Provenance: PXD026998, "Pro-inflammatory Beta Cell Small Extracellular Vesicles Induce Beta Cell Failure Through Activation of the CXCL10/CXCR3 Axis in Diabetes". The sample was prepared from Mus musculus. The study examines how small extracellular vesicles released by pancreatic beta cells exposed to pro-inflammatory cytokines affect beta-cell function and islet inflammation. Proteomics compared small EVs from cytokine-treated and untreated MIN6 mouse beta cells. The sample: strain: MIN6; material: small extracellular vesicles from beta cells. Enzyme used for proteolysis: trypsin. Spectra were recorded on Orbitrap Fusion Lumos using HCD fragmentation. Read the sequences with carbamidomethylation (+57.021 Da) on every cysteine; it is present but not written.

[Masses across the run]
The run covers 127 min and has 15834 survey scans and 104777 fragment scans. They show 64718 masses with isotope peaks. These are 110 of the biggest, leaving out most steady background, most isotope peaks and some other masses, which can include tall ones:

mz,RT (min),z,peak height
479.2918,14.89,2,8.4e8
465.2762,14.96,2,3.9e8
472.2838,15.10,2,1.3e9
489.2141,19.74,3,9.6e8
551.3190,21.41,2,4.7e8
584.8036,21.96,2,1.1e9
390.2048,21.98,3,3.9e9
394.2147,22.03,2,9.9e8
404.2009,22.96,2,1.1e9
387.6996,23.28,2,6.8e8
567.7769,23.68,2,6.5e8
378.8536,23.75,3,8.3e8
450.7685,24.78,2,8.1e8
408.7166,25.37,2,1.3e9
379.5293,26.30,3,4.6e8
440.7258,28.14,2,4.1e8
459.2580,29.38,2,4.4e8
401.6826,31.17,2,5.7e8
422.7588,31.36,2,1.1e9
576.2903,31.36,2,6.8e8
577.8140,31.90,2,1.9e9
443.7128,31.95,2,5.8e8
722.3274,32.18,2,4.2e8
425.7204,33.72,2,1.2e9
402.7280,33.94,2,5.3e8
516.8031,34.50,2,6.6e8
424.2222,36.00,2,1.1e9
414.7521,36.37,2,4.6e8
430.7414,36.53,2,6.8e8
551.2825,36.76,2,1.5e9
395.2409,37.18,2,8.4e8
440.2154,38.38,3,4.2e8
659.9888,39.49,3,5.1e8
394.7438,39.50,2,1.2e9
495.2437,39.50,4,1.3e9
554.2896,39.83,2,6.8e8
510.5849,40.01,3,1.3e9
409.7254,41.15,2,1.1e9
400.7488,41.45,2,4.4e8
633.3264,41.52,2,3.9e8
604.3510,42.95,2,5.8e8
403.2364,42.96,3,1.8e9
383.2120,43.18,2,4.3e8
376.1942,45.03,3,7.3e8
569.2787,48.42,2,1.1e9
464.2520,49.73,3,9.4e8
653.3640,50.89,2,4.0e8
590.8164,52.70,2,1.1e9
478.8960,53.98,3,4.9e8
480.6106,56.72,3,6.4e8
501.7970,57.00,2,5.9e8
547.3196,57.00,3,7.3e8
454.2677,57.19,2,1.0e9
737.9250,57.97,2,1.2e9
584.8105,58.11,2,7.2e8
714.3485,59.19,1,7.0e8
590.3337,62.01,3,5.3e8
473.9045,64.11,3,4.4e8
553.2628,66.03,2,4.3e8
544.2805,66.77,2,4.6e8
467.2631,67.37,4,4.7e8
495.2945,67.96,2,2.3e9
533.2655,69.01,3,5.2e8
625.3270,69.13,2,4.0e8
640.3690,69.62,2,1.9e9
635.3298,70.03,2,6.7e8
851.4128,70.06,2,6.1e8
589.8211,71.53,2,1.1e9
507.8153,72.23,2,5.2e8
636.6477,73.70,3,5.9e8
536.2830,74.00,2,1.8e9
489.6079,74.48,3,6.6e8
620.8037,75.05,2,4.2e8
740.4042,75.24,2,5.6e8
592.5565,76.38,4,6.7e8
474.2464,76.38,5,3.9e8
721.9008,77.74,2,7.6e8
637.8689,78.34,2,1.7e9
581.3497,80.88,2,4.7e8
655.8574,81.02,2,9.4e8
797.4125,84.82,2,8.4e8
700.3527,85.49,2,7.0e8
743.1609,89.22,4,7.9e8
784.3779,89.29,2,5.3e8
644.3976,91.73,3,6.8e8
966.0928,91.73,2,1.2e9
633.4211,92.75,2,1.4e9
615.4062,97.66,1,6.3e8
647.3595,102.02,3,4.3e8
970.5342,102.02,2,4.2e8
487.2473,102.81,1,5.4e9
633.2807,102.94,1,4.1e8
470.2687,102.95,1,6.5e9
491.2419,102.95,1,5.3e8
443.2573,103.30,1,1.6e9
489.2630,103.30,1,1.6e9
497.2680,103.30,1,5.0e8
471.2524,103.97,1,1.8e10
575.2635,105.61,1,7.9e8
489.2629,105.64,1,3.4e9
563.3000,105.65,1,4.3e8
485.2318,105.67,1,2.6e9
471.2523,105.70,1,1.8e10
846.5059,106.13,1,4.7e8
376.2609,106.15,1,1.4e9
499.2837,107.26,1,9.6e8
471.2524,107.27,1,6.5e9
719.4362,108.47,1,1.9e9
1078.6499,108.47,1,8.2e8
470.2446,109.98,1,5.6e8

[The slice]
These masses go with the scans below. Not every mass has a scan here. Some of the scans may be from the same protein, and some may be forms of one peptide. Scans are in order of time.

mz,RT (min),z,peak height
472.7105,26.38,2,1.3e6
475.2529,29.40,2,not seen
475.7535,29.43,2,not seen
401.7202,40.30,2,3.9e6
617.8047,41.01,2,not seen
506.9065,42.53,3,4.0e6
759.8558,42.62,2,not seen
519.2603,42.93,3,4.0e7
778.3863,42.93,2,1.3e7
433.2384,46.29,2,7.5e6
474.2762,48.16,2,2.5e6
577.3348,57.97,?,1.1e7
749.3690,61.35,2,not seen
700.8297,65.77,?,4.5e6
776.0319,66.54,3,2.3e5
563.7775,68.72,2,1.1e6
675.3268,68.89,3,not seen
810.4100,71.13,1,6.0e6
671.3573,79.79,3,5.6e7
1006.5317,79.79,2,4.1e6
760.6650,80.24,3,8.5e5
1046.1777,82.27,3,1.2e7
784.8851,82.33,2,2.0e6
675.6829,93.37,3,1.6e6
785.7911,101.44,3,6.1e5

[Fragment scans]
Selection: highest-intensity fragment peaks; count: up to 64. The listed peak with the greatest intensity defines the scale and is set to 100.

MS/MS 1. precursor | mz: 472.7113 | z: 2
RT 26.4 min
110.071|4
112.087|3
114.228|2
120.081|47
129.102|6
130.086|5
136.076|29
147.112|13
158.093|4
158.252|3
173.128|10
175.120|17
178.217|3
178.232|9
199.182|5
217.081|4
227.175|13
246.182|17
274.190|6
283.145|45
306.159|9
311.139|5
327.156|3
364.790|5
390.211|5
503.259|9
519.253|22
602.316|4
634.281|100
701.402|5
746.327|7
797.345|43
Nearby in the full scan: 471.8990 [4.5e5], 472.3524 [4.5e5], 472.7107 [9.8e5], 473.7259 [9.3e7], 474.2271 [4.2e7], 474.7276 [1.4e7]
Leading candidate: FYDENTR
Confidence: 0.99
Peak labels: 112.087: immonium R-NH3; 120.081: immonium F; 136.076: immonium Y; 158.093: y1-NH3; 175.120: y1; 283.145: a2; 311.139: b2; 390.211: y3; 519.253: y4; 634.281: y5; 797.345: y6

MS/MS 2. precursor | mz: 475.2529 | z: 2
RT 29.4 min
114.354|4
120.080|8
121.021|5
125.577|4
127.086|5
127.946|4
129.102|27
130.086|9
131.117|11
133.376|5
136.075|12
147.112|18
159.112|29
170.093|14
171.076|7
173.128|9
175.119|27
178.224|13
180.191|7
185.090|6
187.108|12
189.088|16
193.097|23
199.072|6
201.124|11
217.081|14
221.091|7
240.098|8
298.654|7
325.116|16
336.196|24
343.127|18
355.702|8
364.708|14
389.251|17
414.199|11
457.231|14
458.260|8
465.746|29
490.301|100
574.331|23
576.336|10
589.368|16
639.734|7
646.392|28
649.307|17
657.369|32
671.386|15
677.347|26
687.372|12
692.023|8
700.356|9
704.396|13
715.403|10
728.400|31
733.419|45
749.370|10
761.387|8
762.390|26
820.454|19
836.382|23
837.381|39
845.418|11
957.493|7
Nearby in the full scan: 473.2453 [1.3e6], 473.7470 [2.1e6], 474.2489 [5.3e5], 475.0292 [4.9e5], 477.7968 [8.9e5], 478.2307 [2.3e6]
Leading candidate: ESSGVTTLR
Confidence: 0.99
Peak labels: 175.119: y1; 189.088: a2; 199.072: b2-H2O; 217.081: b2; 343.127: b4-H2O; 389.251: y3; 490.301: y4; 589.368: y5; 646.392: y6; 715.403: y7-H2O; 733.419: y7; 820.454: y8

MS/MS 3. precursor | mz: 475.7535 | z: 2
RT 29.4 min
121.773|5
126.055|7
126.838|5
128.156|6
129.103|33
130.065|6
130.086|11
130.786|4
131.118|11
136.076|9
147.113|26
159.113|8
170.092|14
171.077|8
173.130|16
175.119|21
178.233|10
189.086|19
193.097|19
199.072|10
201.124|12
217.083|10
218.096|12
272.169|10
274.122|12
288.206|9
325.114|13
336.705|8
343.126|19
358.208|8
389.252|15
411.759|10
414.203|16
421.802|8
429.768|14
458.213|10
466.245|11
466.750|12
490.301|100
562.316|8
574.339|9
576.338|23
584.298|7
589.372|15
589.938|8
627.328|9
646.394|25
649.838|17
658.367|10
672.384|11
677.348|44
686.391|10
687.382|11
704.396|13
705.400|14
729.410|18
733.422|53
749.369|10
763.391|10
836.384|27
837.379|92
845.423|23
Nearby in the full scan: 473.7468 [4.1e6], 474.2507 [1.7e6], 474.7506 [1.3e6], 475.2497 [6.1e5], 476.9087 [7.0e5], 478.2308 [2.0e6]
Leading candidate: ESSGVTTLR isolated at M+1
Confidence: 0.99
Peak labels: 175.119: y1; 189.086: a2; 199.072: b2-H2O; 217.083: b2; 288.206: y2; 343.126: b4-H2O; 358.208: y7-H2O++; 389.252: y3; 466.245: precursor-H2O++; 466.750: precursor-H2O++ 13C; 490.301: y4; 589.372: y5; 646.394: y6; 733.422: y7

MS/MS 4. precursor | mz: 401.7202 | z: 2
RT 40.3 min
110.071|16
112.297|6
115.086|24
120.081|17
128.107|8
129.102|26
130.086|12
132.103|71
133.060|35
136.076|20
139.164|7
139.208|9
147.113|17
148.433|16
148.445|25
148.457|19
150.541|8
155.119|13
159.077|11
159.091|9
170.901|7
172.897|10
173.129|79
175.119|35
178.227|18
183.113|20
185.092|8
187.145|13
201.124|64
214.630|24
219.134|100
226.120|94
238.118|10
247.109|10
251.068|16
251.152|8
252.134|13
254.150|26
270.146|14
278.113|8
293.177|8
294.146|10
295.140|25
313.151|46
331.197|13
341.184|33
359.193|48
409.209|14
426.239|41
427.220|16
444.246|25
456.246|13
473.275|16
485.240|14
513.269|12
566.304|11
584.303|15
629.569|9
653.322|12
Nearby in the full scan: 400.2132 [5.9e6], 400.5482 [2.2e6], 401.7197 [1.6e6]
Leading candidate: VTASPQSL
Confidence: 0.95
Peak labels: 132.103: y1; 159.077: internal AS; 173.129: a2; 183.113: b2-H2O; 185.092: internal SP; 201.124: b2; 219.134: y2; 226.120: internal PQ; 254.150: b3-H2O; 295.140: internal SPQ-H2O; 313.151: internal SPQ; 331.197: a4; 341.184: b4-H2O; 359.193: b4; 426.239: y4-H2O; 427.220: y4-NH3; 444.246: y4; 456.246: b5; 513.269: y5-H2O; 584.303: b6; 653.322: b7-H2O

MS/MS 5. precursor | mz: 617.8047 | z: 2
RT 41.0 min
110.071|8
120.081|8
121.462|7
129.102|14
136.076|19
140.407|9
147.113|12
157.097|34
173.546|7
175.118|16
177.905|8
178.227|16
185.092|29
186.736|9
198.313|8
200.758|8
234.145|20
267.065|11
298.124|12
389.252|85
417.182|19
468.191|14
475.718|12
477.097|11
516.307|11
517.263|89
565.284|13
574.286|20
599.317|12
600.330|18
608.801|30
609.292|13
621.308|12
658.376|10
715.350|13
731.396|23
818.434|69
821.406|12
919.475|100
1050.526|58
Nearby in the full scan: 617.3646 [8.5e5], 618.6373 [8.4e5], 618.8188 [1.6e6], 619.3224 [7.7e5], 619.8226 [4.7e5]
Leading candidate: SPMTSLTPGESK
Confidence: 0.99
Peak labels: 129.102: y1-H2O; 147.113: y1; 157.097: a2; 185.092: b2; 234.145: y2; 298.124: b3-H2O; 417.182: b4; 517.263: y5; 565.284: y11-H2O++; 574.286: y11++; 608.801: precursor-H2O++; 609.292: precursor-NH3++; 731.396: y7; 818.434: y8; 919.475: y9; 1050.526: y10

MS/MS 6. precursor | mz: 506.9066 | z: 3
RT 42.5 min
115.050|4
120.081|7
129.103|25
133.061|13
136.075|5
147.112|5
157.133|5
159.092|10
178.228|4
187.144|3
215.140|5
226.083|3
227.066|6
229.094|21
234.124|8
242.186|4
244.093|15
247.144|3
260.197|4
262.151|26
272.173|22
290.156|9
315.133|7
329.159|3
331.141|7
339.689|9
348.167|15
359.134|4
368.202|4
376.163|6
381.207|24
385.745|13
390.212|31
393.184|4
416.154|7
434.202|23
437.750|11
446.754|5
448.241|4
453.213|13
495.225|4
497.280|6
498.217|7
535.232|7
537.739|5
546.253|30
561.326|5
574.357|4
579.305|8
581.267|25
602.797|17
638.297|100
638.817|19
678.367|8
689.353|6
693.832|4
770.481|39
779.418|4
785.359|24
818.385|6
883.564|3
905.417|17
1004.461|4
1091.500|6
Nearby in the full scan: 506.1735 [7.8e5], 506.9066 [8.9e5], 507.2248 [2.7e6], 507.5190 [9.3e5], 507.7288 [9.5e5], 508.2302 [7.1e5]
Leading candidate: DQALWSECKEPR
Confidence: 0.99
Peak labels: 159.092: immonium W; 226.083: b2-H2O; 227.066: b2-NH3; 244.093: b2; 272.173: y2; 315.133: b3; 453.213: y7++; 537.739: y8-NH3++; 546.253: y8++; 602.797: y9++; 693.832: y11-NH3++; 818.385: y6; 905.417: y7; 1091.500: y8

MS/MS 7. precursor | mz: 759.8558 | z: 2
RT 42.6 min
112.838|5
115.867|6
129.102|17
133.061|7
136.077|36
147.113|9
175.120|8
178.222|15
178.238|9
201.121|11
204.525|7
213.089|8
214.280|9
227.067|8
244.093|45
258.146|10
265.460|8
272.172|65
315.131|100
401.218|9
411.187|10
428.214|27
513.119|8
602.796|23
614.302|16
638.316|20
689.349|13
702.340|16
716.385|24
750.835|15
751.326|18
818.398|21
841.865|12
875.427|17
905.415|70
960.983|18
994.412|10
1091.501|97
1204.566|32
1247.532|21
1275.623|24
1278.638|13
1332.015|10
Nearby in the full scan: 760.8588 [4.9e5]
The same neutral mass as scan 6, in a different charge state and at about the same time. Shared peaks include scan 6's b2, b3, y2, y6, y7, y8 and y9++.
Leading candidate: DQALWSECKEPR
Confidence: 0.99
Peak labels: 175.120: y1; 227.067: b2-NH3; 244.093: b2; 258.146: internal KE; 272.172: y2; 315.131: b3; 401.218: y3; 411.187: b4-NH3; 428.214: b4; 602.796: y9++; 614.302: b5; 638.316: y10++; 689.349: y5; 702.340: y11++; 750.835: precursor-H2O++; 751.326: precursor-NH3++; 818.398: y6; 905.415: y7; 1091.501: y8; 1204.566: y9; 1247.532: b10; 1275.623: y10

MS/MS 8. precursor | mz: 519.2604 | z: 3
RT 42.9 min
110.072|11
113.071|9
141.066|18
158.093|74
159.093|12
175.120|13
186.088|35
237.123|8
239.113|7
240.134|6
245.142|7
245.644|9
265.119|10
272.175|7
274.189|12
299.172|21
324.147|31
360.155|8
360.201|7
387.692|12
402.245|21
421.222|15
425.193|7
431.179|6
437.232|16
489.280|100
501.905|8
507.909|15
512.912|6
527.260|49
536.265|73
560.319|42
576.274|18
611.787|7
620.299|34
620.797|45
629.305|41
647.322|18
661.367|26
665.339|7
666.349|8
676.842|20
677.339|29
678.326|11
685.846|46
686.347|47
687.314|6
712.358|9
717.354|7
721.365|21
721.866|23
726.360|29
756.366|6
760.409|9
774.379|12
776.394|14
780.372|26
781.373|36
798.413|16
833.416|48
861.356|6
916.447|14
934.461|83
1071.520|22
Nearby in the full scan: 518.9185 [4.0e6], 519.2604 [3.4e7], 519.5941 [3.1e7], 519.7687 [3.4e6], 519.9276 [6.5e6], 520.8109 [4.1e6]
Leading candidate: NALWHTGDTASQVR
Confidence: 0.99
Peak labels: 110.072: immonium H; 158.093: a2; 159.093: immonium W; 175.120: y1; 186.088: b2; 239.113: internal HT; 245.142: y4++; 274.189: y2; 299.172: b3; 324.147: internal WH; 402.245: y3; 425.193: internal WHT; 437.232: internal LWH; 489.280: y4; 527.260: y10-H2O++; 536.265: y10++; 560.319: y5; 620.299: y11-H2O++; 620.797: y11-NH3++; 629.305: y11++; 661.367: y6; 676.842: y12-H2O++; 677.339: y12-NH3++; 685.846: y12++; 686.347: y12++ 13C; 712.358: y13-H2O++; 721.365: y13++; 721.866: y13++ 13C; 776.394: y7; 833.416: y8; 916.447: y9-H2O; 934.461: y9; 1071.520: y10
Further peaks fit a co-eluting peptide: RYTPFDPTSEGQR/3 at m/z 518.58, with 360.201: y3; 421.222: b3; 576.274: y5; 665.339: b5; 774.379: y7; 780.372: b6

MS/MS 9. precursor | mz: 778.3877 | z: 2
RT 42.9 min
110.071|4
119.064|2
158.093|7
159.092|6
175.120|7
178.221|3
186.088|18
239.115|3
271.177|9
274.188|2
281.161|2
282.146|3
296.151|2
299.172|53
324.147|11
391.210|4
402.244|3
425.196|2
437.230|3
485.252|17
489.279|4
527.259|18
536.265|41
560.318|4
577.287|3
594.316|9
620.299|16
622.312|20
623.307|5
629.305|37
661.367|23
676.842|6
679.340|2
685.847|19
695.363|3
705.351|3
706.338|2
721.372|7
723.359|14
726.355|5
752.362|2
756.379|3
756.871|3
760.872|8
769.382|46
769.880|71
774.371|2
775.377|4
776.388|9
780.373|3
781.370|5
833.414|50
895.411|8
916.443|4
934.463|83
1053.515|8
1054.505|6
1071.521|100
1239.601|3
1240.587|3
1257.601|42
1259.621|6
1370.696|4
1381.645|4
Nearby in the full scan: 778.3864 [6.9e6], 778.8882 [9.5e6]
The same neutral mass as scan 8, in a different charge state and at about the same time. Recurring here: scan 8's y7, y8, y9, y10, y10++, y11++, y12++ and y13++.
Leading candidate: NALWHTGDTASQVR
Confidence: 0.99
Peak labels: 110.071: immonium H; 158.093: a2; 159.092: immonium W; 175.120: y1; 186.088: b2; 239.115: internal HT; 271.177: a3; 274.188: y2; 281.161: b3-H2O; 282.146: b3-NH3; 296.151: internal WH-CO; 299.172: b3; 324.147: internal WH; 402.244: y3; 425.196: internal WHT; 437.230: internal LWH; 485.252: b4; 489.279: y4; 527.259: y10-H2O++; 536.265: y10++; 560.318: y5; 594.316: a5; 620.299: y11-H2O++; 622.312: b5; 629.305: y11++; 661.367: y6; 676.842: y12-H2O++; 685.847: y12++; 695.363: a6; 705.351: b6-H2O; 706.338: b6-NH3; 721.372: y13++; 723.359: b6; 769.382: precursor-H2O++; 769.880: precursor-NH3++; 776.388: y7; 833.414: y8; 895.411: b8; 916.443: y9-H2O; 934.463: y9; 1053.515: y10-H2O; 1054.505: y10-NH3; 1071.521: y10; 1239.601: y11-H2O; 1257.601: y11; 1370.696: y12; 1381.645: b13

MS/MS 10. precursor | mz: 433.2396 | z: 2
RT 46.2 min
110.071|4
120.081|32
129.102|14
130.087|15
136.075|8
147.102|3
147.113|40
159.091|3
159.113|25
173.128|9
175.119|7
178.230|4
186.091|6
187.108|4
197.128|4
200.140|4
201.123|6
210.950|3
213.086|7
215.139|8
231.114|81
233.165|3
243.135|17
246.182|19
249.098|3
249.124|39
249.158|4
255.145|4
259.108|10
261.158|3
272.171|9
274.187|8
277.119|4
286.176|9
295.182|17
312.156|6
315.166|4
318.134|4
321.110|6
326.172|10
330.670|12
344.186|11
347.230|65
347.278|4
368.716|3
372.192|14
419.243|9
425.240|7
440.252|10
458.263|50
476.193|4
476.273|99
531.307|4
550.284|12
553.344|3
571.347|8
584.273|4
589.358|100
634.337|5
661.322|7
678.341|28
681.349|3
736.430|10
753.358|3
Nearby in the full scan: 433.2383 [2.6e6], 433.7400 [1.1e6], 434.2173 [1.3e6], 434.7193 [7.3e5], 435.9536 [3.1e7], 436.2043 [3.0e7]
Leading candidate: EFLETVK
Confidence: 0.99
Peak labels: 120.081: immonium F; 129.102: y1-H2O; 130.087: y1-NH3; 147.113: y1; 173.128: internal TV-CO; 201.123: internal TV; 215.139: internal LE-CO; 243.135: internal LE; 246.182: y2; 249.124: a2; 259.108: b2-H2O; 277.119: b2; 286.176: y5-H2O++; 295.182: y5++; 347.230: y3; 368.716: y6++; 372.192: b3-H2O; 458.263: y4-H2O; 476.273: y4; 571.347: y5-H2O; 589.358: y5; 736.430: y6
Further peaks fit a co-eluting peptide: SVQMFPR/2 at m/z 432.72, with 175.119: y1; 187.108: b2; 272.171: y2; 315.166: b3; 419.243: y3; 550.284: y4; 678.341: y5

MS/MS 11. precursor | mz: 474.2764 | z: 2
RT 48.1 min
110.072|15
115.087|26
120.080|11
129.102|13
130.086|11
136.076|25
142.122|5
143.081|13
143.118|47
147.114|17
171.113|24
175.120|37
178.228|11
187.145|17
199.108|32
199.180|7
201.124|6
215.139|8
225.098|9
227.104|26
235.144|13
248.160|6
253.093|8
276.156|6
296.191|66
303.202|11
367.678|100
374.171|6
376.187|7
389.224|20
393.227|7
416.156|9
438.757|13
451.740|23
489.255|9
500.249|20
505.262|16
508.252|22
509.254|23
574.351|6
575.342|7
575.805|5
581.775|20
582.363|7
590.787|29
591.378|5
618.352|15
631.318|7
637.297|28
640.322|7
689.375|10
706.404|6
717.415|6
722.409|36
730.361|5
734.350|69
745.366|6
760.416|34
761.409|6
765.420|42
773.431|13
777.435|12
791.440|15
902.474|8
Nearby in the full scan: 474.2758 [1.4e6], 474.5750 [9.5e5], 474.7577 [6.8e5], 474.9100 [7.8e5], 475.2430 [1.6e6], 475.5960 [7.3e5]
Leading candidate: AVADFLRR
Confidence: 0.95
Peak labels: 120.080: immonium F; 143.118: a2; 171.113: b2; 175.120: y1; 296.191: y4++; 376.187: internal DFL; 389.224: y6++; 438.757: y7++; 574.351: y4-NH3; 591.378: y4; 689.375: y5-NH3; 706.404: y5; 760.416: y6-NH3; 773.431: b7; 777.435: y6

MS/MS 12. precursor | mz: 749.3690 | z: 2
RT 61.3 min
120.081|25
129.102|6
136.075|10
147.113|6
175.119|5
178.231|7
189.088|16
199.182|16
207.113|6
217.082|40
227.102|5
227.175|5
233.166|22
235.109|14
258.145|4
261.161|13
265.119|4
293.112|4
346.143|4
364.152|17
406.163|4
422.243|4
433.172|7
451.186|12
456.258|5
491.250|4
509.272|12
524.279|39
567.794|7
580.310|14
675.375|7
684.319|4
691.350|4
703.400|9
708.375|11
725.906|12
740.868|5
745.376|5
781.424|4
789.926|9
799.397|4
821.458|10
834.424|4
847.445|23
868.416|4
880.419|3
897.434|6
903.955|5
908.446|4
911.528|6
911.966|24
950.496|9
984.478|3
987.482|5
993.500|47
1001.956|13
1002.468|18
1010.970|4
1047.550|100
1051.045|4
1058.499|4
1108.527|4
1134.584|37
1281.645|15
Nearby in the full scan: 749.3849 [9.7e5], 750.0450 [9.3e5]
Leading candidate: SEFSPELQASFQK
Confidence: 0.99
Peak labels: 120.081: immonium F; 129.102: y1-H2O; 147.113: y1; 189.088: a2; 207.113: internal FS-CO; 217.082: b2; 227.102: internal PE; 235.109: internal FS; 258.145: y2-NH3; 346.143: b3-H2O; 364.152: b3; 422.243: y3; 433.172: b4-H2O; 451.186: b4; 509.272: y4; 524.279: y9++; 567.794: y10++; 580.310: y5; 691.350: y6-NH3; 708.375: y6; 821.458: y7; 950.496: y8; 1047.550: y9; 1134.584: y10; 1281.645: y11

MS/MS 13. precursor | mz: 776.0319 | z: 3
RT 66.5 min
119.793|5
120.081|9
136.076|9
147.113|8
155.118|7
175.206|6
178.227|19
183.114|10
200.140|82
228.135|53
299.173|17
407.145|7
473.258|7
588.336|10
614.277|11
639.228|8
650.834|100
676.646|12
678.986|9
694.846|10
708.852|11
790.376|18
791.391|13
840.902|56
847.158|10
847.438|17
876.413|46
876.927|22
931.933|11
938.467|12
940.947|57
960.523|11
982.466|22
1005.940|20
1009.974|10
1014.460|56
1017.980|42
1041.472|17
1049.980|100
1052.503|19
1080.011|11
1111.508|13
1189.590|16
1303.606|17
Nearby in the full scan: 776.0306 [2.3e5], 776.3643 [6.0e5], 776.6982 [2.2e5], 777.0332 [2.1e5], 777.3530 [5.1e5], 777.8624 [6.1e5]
Leading candidate: NLAM(ox)EATYINHNFSQQCLR
Confidence: 0.99
Peak labels: 120.081: immonium F; 136.076: immonium Y; 200.140: a2; 228.135: b2; 299.173: b3; 676.646: y16+++; 708.852: y11++; 790.376: y12++; 791.391: y6; 840.902: y13++; 876.413: y14++; 931.933: y15-H2O++; 938.467: y7; 940.947: y15++; 982.466: y16-CH4SO++; 1005.940: y16-NH3++; 1014.460: y16++; 1017.980: y17-CH4SO++; 1041.472: y17-NH3++; 1049.980: y17++; 1052.503: y8; 1303.606: y10

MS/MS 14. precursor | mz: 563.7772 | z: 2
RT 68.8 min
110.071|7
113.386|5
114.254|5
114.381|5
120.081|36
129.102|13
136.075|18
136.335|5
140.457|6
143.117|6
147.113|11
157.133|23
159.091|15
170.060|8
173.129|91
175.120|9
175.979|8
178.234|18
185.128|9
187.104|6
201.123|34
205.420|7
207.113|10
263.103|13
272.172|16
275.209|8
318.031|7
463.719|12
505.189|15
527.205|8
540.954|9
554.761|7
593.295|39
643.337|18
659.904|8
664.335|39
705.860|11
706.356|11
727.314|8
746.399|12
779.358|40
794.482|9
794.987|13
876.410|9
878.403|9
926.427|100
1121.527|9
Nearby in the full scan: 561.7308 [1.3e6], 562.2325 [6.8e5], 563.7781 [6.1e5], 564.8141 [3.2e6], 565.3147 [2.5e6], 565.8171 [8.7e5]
Leading candidate: no confident match

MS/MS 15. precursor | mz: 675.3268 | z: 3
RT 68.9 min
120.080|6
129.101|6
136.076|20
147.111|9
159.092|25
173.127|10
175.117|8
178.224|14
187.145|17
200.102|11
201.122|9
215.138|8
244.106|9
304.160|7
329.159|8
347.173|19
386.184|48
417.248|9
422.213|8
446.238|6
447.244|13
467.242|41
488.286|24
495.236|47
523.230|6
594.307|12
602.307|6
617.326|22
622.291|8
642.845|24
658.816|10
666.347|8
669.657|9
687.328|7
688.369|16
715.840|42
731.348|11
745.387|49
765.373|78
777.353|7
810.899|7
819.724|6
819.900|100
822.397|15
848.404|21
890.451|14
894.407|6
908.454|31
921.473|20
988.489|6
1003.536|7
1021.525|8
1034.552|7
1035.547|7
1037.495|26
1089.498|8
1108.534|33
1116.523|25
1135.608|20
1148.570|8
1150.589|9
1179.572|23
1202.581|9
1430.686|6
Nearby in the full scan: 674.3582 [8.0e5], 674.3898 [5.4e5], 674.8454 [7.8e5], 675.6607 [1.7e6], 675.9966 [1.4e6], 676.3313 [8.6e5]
Leading candidate: AAWGKIGGDGAEYGAEALER isolated at M+3
Confidence: 0.90
Peak labels: 136.076: immonium Y; 159.092: immonium W; 175.117: y1; 304.160: y2; 329.159: b3; 386.184: b4; 417.248: y3; 488.286: y4; 617.326: y5; 688.369: y6; 745.387: y7; 890.451: y8-H2O; 908.454: y8; 1037.495: y9; 1108.534: y10

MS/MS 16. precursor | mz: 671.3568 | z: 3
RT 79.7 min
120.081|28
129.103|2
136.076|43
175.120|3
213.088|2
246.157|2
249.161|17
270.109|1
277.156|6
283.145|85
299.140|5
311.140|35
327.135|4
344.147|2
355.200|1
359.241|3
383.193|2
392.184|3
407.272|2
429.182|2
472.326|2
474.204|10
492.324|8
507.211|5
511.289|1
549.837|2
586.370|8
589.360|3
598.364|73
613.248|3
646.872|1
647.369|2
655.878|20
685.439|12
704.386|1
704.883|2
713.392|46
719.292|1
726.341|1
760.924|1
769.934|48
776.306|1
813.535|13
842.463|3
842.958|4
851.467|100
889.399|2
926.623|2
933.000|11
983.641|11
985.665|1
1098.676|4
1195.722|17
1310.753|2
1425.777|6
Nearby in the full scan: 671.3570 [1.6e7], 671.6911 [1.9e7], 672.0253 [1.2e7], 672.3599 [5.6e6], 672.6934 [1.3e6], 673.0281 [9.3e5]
Leading candidate: FYYIDDPDGLKVNIIAR
Confidence: 0.99
Peak labels: 120.081: immonium F; 136.076: immonium Y; 175.120: y1; 213.088: internal DP; 246.157: y2; 249.161: internal YI-CO; 270.109: internal PDG; 277.156: internal YI; 283.145: a2; 299.140: internal YY-CO; 311.140: b2; 327.135: internal YY; 344.147: internal IDD; 359.241: y3; 383.193: internal PDGL; 392.184: internal YID; 407.272: y7++; 472.326: y4; 474.204: b3; 492.324: y9++; 507.211: internal YIDD; 511.289: internal PDGLK; 549.837: y10++; 586.370: y5; 589.360: y11-H2O++; 598.364: y11++; 646.872: y12-H2O++; 647.369: y12-NH3++; 655.878: y12++; 685.439: y6; 704.386: y13-H2O++; 704.883: y13-NH3++; 713.392: y13++; 760.924: y14-H2O++; 769.934: y14++; 813.535: y7; 842.463: y15-H2O++; 842.958: y15-NH3++; 851.467: y15++; 926.623: y8; 933.000: y16++; 983.641: y9; 1098.676: y10; 1195.722: y11; 1310.753: y12; 1425.777: y13

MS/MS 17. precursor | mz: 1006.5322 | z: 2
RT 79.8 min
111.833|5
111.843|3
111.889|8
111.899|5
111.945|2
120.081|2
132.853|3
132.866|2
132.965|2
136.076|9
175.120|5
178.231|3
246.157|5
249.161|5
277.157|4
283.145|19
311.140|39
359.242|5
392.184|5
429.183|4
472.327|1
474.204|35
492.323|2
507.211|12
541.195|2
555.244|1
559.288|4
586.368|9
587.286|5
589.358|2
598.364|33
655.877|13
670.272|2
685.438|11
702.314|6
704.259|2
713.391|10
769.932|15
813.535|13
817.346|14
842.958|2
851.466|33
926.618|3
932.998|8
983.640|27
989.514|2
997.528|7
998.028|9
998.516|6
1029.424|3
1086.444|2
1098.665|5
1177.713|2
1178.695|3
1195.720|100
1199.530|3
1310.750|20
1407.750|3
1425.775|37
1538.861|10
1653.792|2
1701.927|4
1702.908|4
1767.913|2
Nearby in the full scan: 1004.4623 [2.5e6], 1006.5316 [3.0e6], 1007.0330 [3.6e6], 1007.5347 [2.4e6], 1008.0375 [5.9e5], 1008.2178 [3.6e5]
Same neutral mass as scan 16, at another charge and at about the same time. The peaks in common include that scan's y11++, y12, y12++, y13, y13++, y14++, y15++ and y16++.
Leading candidate: FYYIDDPDGLKVNIIAR
Confidence: 0.99
Peak labels: 120.081: immonium F; 136.076: immonium Y; 175.120: y1; 246.157: y2; 249.161: internal YI-CO; 277.157: internal YI; 283.145: a2; 311.140: b2; 359.242: y3; 392.184: internal YID; 472.327: y4; 474.204: b3; 492.323: y9++; 507.211: internal YIDD; 555.244: internal YYID; 586.368: y5; 587.286: b4; 589.358: y11-H2O++; 598.364: y11++; 655.877: y12++; 685.438: y6; 702.314: b5; 713.391: y13++; 769.932: y14++; 813.535: y7; 817.346: b6; 842.958: y15-NH3++; 851.466: y15++; 926.618: y8; 932.998: y16++; 983.640: y9; 997.528: precursor-H2O++; 998.028: precursor-H2O++ 13C; 1029.424: b8; 1086.444: b9; 1098.665: y10; 1177.713: y11-H2O; 1178.695: y11-NH3; 1195.720: y11; 1199.530: b10; 1310.750: y12; 1425.775: y13; 1538.861: y14; 1701.927: y15

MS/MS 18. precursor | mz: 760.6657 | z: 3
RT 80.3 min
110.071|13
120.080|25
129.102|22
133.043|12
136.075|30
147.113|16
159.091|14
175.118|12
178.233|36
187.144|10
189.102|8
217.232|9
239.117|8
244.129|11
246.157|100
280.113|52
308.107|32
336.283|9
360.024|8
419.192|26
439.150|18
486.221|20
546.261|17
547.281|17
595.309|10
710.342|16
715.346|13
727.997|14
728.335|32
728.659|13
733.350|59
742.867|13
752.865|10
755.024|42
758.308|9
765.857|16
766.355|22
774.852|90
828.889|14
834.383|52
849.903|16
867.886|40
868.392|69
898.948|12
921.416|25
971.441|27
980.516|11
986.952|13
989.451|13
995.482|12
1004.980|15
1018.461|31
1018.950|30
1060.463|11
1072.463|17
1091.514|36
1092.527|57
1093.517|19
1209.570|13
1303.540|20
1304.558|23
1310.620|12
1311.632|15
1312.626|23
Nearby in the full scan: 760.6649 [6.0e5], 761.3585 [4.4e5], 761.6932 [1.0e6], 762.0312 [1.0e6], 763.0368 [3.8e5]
Leading candidate: CFMANGTWGYPFHDGDYLK isolated at M+1
Confidence: 0.50
Not ruled out: CFMAN(deam)GTWGYPFHDGDYLK (prob. 0.40)
Peak labels, assuming the first: 110.071: immonium H; 120.080: immonium F; 129.102: y1-H2O; 133.043: a1; 136.075: immonium Y; 147.113: y1; 159.091: immonium W; 280.113: a2; 308.107: b2; 439.150: b3; 546.261: y9++; 595.309: y5; 710.342: y6; 1091.514: y9; 1092.527: y9 13C

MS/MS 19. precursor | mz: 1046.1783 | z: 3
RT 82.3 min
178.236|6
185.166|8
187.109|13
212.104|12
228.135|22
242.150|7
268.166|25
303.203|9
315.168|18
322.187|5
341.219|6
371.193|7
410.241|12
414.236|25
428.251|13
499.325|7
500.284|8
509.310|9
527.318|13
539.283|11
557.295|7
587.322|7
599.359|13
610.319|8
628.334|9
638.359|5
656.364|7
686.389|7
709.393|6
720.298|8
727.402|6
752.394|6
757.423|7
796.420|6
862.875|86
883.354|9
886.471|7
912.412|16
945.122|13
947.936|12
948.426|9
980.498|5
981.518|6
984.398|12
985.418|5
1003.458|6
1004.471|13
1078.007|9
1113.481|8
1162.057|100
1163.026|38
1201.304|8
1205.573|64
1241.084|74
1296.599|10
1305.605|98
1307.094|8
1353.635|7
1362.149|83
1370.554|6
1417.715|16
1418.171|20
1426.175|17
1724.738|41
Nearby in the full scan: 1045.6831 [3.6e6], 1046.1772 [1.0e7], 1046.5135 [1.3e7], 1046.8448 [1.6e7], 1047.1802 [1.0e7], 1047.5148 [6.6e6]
Leading candidate: unknown

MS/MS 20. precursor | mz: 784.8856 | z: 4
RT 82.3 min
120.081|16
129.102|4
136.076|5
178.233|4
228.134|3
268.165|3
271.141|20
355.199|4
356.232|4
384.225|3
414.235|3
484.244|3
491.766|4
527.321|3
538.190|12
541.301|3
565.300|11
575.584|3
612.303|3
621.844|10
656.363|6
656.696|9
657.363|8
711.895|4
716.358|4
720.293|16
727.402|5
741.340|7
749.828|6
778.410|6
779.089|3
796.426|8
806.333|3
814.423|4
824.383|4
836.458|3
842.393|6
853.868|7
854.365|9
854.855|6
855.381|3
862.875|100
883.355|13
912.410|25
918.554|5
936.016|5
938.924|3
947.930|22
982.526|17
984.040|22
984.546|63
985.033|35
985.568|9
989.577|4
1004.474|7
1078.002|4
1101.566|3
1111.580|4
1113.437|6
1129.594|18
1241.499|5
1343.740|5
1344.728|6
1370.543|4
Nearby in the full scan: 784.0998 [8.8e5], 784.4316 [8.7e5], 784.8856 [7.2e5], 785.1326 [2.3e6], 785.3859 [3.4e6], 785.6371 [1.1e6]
Leading candidate: VLGPYVDGLSQLAVTSFEDIESLM(ox)SEGNK, carrying a sodium ion in place of a proton (+21.982 Da) at an undetermined site
Confidence: 0.40
Peak labels: 120.081: immonium F; 129.102: y1-H2O; 136.076: immonium Y; 268.165: internal LGP; 853.868: y15-H2O++; 854.365: y15-NH3++; 862.875: y15++; 912.410: y16++; 938.924: y17-H2O++; 947.930: y17++; 1004.474: y18++; 1111.580: b11-H2O; 1129.594: b11

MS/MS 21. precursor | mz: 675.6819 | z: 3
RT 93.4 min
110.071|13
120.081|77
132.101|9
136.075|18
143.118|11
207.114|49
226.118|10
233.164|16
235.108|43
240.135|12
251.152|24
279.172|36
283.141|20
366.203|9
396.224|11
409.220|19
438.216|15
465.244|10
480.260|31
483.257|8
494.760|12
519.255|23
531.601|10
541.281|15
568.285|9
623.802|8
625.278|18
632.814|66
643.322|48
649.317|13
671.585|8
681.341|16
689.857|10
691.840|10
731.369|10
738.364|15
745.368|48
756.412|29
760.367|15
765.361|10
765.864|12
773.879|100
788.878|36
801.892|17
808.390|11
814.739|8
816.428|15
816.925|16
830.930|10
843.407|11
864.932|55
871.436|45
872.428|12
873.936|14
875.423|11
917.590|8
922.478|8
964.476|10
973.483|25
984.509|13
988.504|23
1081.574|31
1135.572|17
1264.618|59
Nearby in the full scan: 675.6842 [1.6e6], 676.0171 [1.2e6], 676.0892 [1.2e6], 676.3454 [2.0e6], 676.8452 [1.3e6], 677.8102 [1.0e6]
Leading candidate: HLQMDIHIFEPQGISFL
Confidence: 0.99
Peak labels: 110.071: immonium H; 120.081: immonium F; 132.101: y1; 207.114: internal SF-CO; 226.118: internal PQ; 235.108: internal SF; 251.152: b2; 279.172: y2; 283.141: internal PQG; 366.203: y3; 396.224: internal PQGI; 438.216: b7++; 483.257: internal PQGIS; 494.760: b8++; 568.285: b9++; 623.802: b10-H2O++; 625.278: b5; 632.814: b10++; 681.341: b11++; 738.364: b6; 745.368: b12++; 765.361: b13-NH3++; 765.864: b13-NH3++ 13C; 773.879: b13++; 864.932: b15-H2O++; 873.936: b15++; 875.423: b7; 988.504: b8; 1135.572: b9; 1264.618: b10

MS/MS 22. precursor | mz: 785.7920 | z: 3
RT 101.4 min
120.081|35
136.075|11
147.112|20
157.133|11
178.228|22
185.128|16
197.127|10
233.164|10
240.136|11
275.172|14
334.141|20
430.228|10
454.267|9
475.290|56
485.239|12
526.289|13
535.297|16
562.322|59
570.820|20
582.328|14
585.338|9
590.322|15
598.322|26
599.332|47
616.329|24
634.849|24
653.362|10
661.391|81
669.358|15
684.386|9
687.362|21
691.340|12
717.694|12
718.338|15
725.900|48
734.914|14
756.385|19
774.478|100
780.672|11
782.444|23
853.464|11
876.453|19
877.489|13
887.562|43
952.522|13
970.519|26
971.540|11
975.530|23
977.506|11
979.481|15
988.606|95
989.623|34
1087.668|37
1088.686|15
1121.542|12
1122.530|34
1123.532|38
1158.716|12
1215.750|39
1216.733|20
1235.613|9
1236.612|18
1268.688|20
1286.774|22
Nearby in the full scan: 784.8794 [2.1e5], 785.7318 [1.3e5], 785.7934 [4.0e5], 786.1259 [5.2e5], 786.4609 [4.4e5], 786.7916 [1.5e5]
Leading candidate: ALSGTSVASPVVAGAVTLLVSTVQK
Confidence: 0.99
Peak labels: 147.112: y1; 157.133: a2; 185.128: b2; 197.127: internal PV; 275.172: y2; 430.228: b5; 475.290: y4; 562.322: y5; 598.322: b7-H2O; 616.329: b7; 661.391: y6; 669.358: b8-H2O; 687.362: b8; 756.385: b9-H2O; 774.478: y7; 887.562: y8; 952.522: b11-H2O; 970.519: b11; 988.606: y9; 1087.668: y10; 1158.716: y11; 1215.750: y12; 1268.688: b15; 1286.774: y13

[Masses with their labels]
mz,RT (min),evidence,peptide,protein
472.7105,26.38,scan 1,FYDENTR,Mbtps1
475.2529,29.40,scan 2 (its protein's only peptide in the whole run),ESSGVTTLR,Xpr1 (rests on one peptide)
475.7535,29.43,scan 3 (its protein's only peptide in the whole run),ESSGVTTLR isolated at M+1,Xpr1 (rests on one peptide)
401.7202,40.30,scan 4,VTASPQSL,-
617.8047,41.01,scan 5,SPMTSLTPGESK,Syt11
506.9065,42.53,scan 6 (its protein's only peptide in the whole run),DQALWSECKEPR,Tm4sf4 (rests on one peptide)
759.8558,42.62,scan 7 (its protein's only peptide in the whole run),DQALWSECKEPR,Tm4sf4 (rests on one peptide)
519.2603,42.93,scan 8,NALWHTGDTASQVR,-
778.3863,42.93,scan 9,NALWHTGDTASQVR,-
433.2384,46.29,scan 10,EFLETVK,Macroh2a2
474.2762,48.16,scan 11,AVADFLRR,-
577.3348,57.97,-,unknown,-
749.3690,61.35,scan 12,SEFSPELQASFQK,-
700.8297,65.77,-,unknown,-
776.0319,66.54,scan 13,NLAM(ox)EATYINHNFSQQCLR,Eif3d
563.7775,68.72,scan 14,unknown,-
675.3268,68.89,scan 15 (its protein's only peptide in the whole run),AAWGKIGGDGAEYGAEALER isolated at M+3,Globin domain-containing protein (Q9CWS5) (rests on one peptide)
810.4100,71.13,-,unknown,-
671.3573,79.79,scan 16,FYYIDDPDGLKVNIIAR,-
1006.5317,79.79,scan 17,FYYIDDPDGLKVNIIAR,-
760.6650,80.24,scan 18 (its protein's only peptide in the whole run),CFMANGTWGYPFHDGDYLK isolated at M+1 (uncertain),Tm4sf4 (rests on one peptide)
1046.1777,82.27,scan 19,unknown,-
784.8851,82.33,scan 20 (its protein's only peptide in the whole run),"VLGPYVDGLSQLAVTSFEDIESLM(ox)SEGNK plus a sodium ion in place of a proton (+21.982 Da), site not determined (only a guess)","Kif13a, if the peptide is right (rests on one peptide)"
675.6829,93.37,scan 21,HLQMDIHIFEPQGISFL,-
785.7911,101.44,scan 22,ALSGTSVASPVVAGAVTLLVSTVQK,Mbtps1

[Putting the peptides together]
- Scans 1 and 22: 2 peptides of Membrane-bound transcription factor site-1 protease (Mbtps1, Q9WTZ2). These scans cover residues 409-433 and 737-743 of its 1052 residues.
- Scans 6, 7 and 18: 2 peptides of Transmembrane 4 superfamily member 4 (Tm4sf4, Q3TMT3). These scans cover residues 120-150 of its 202 residues.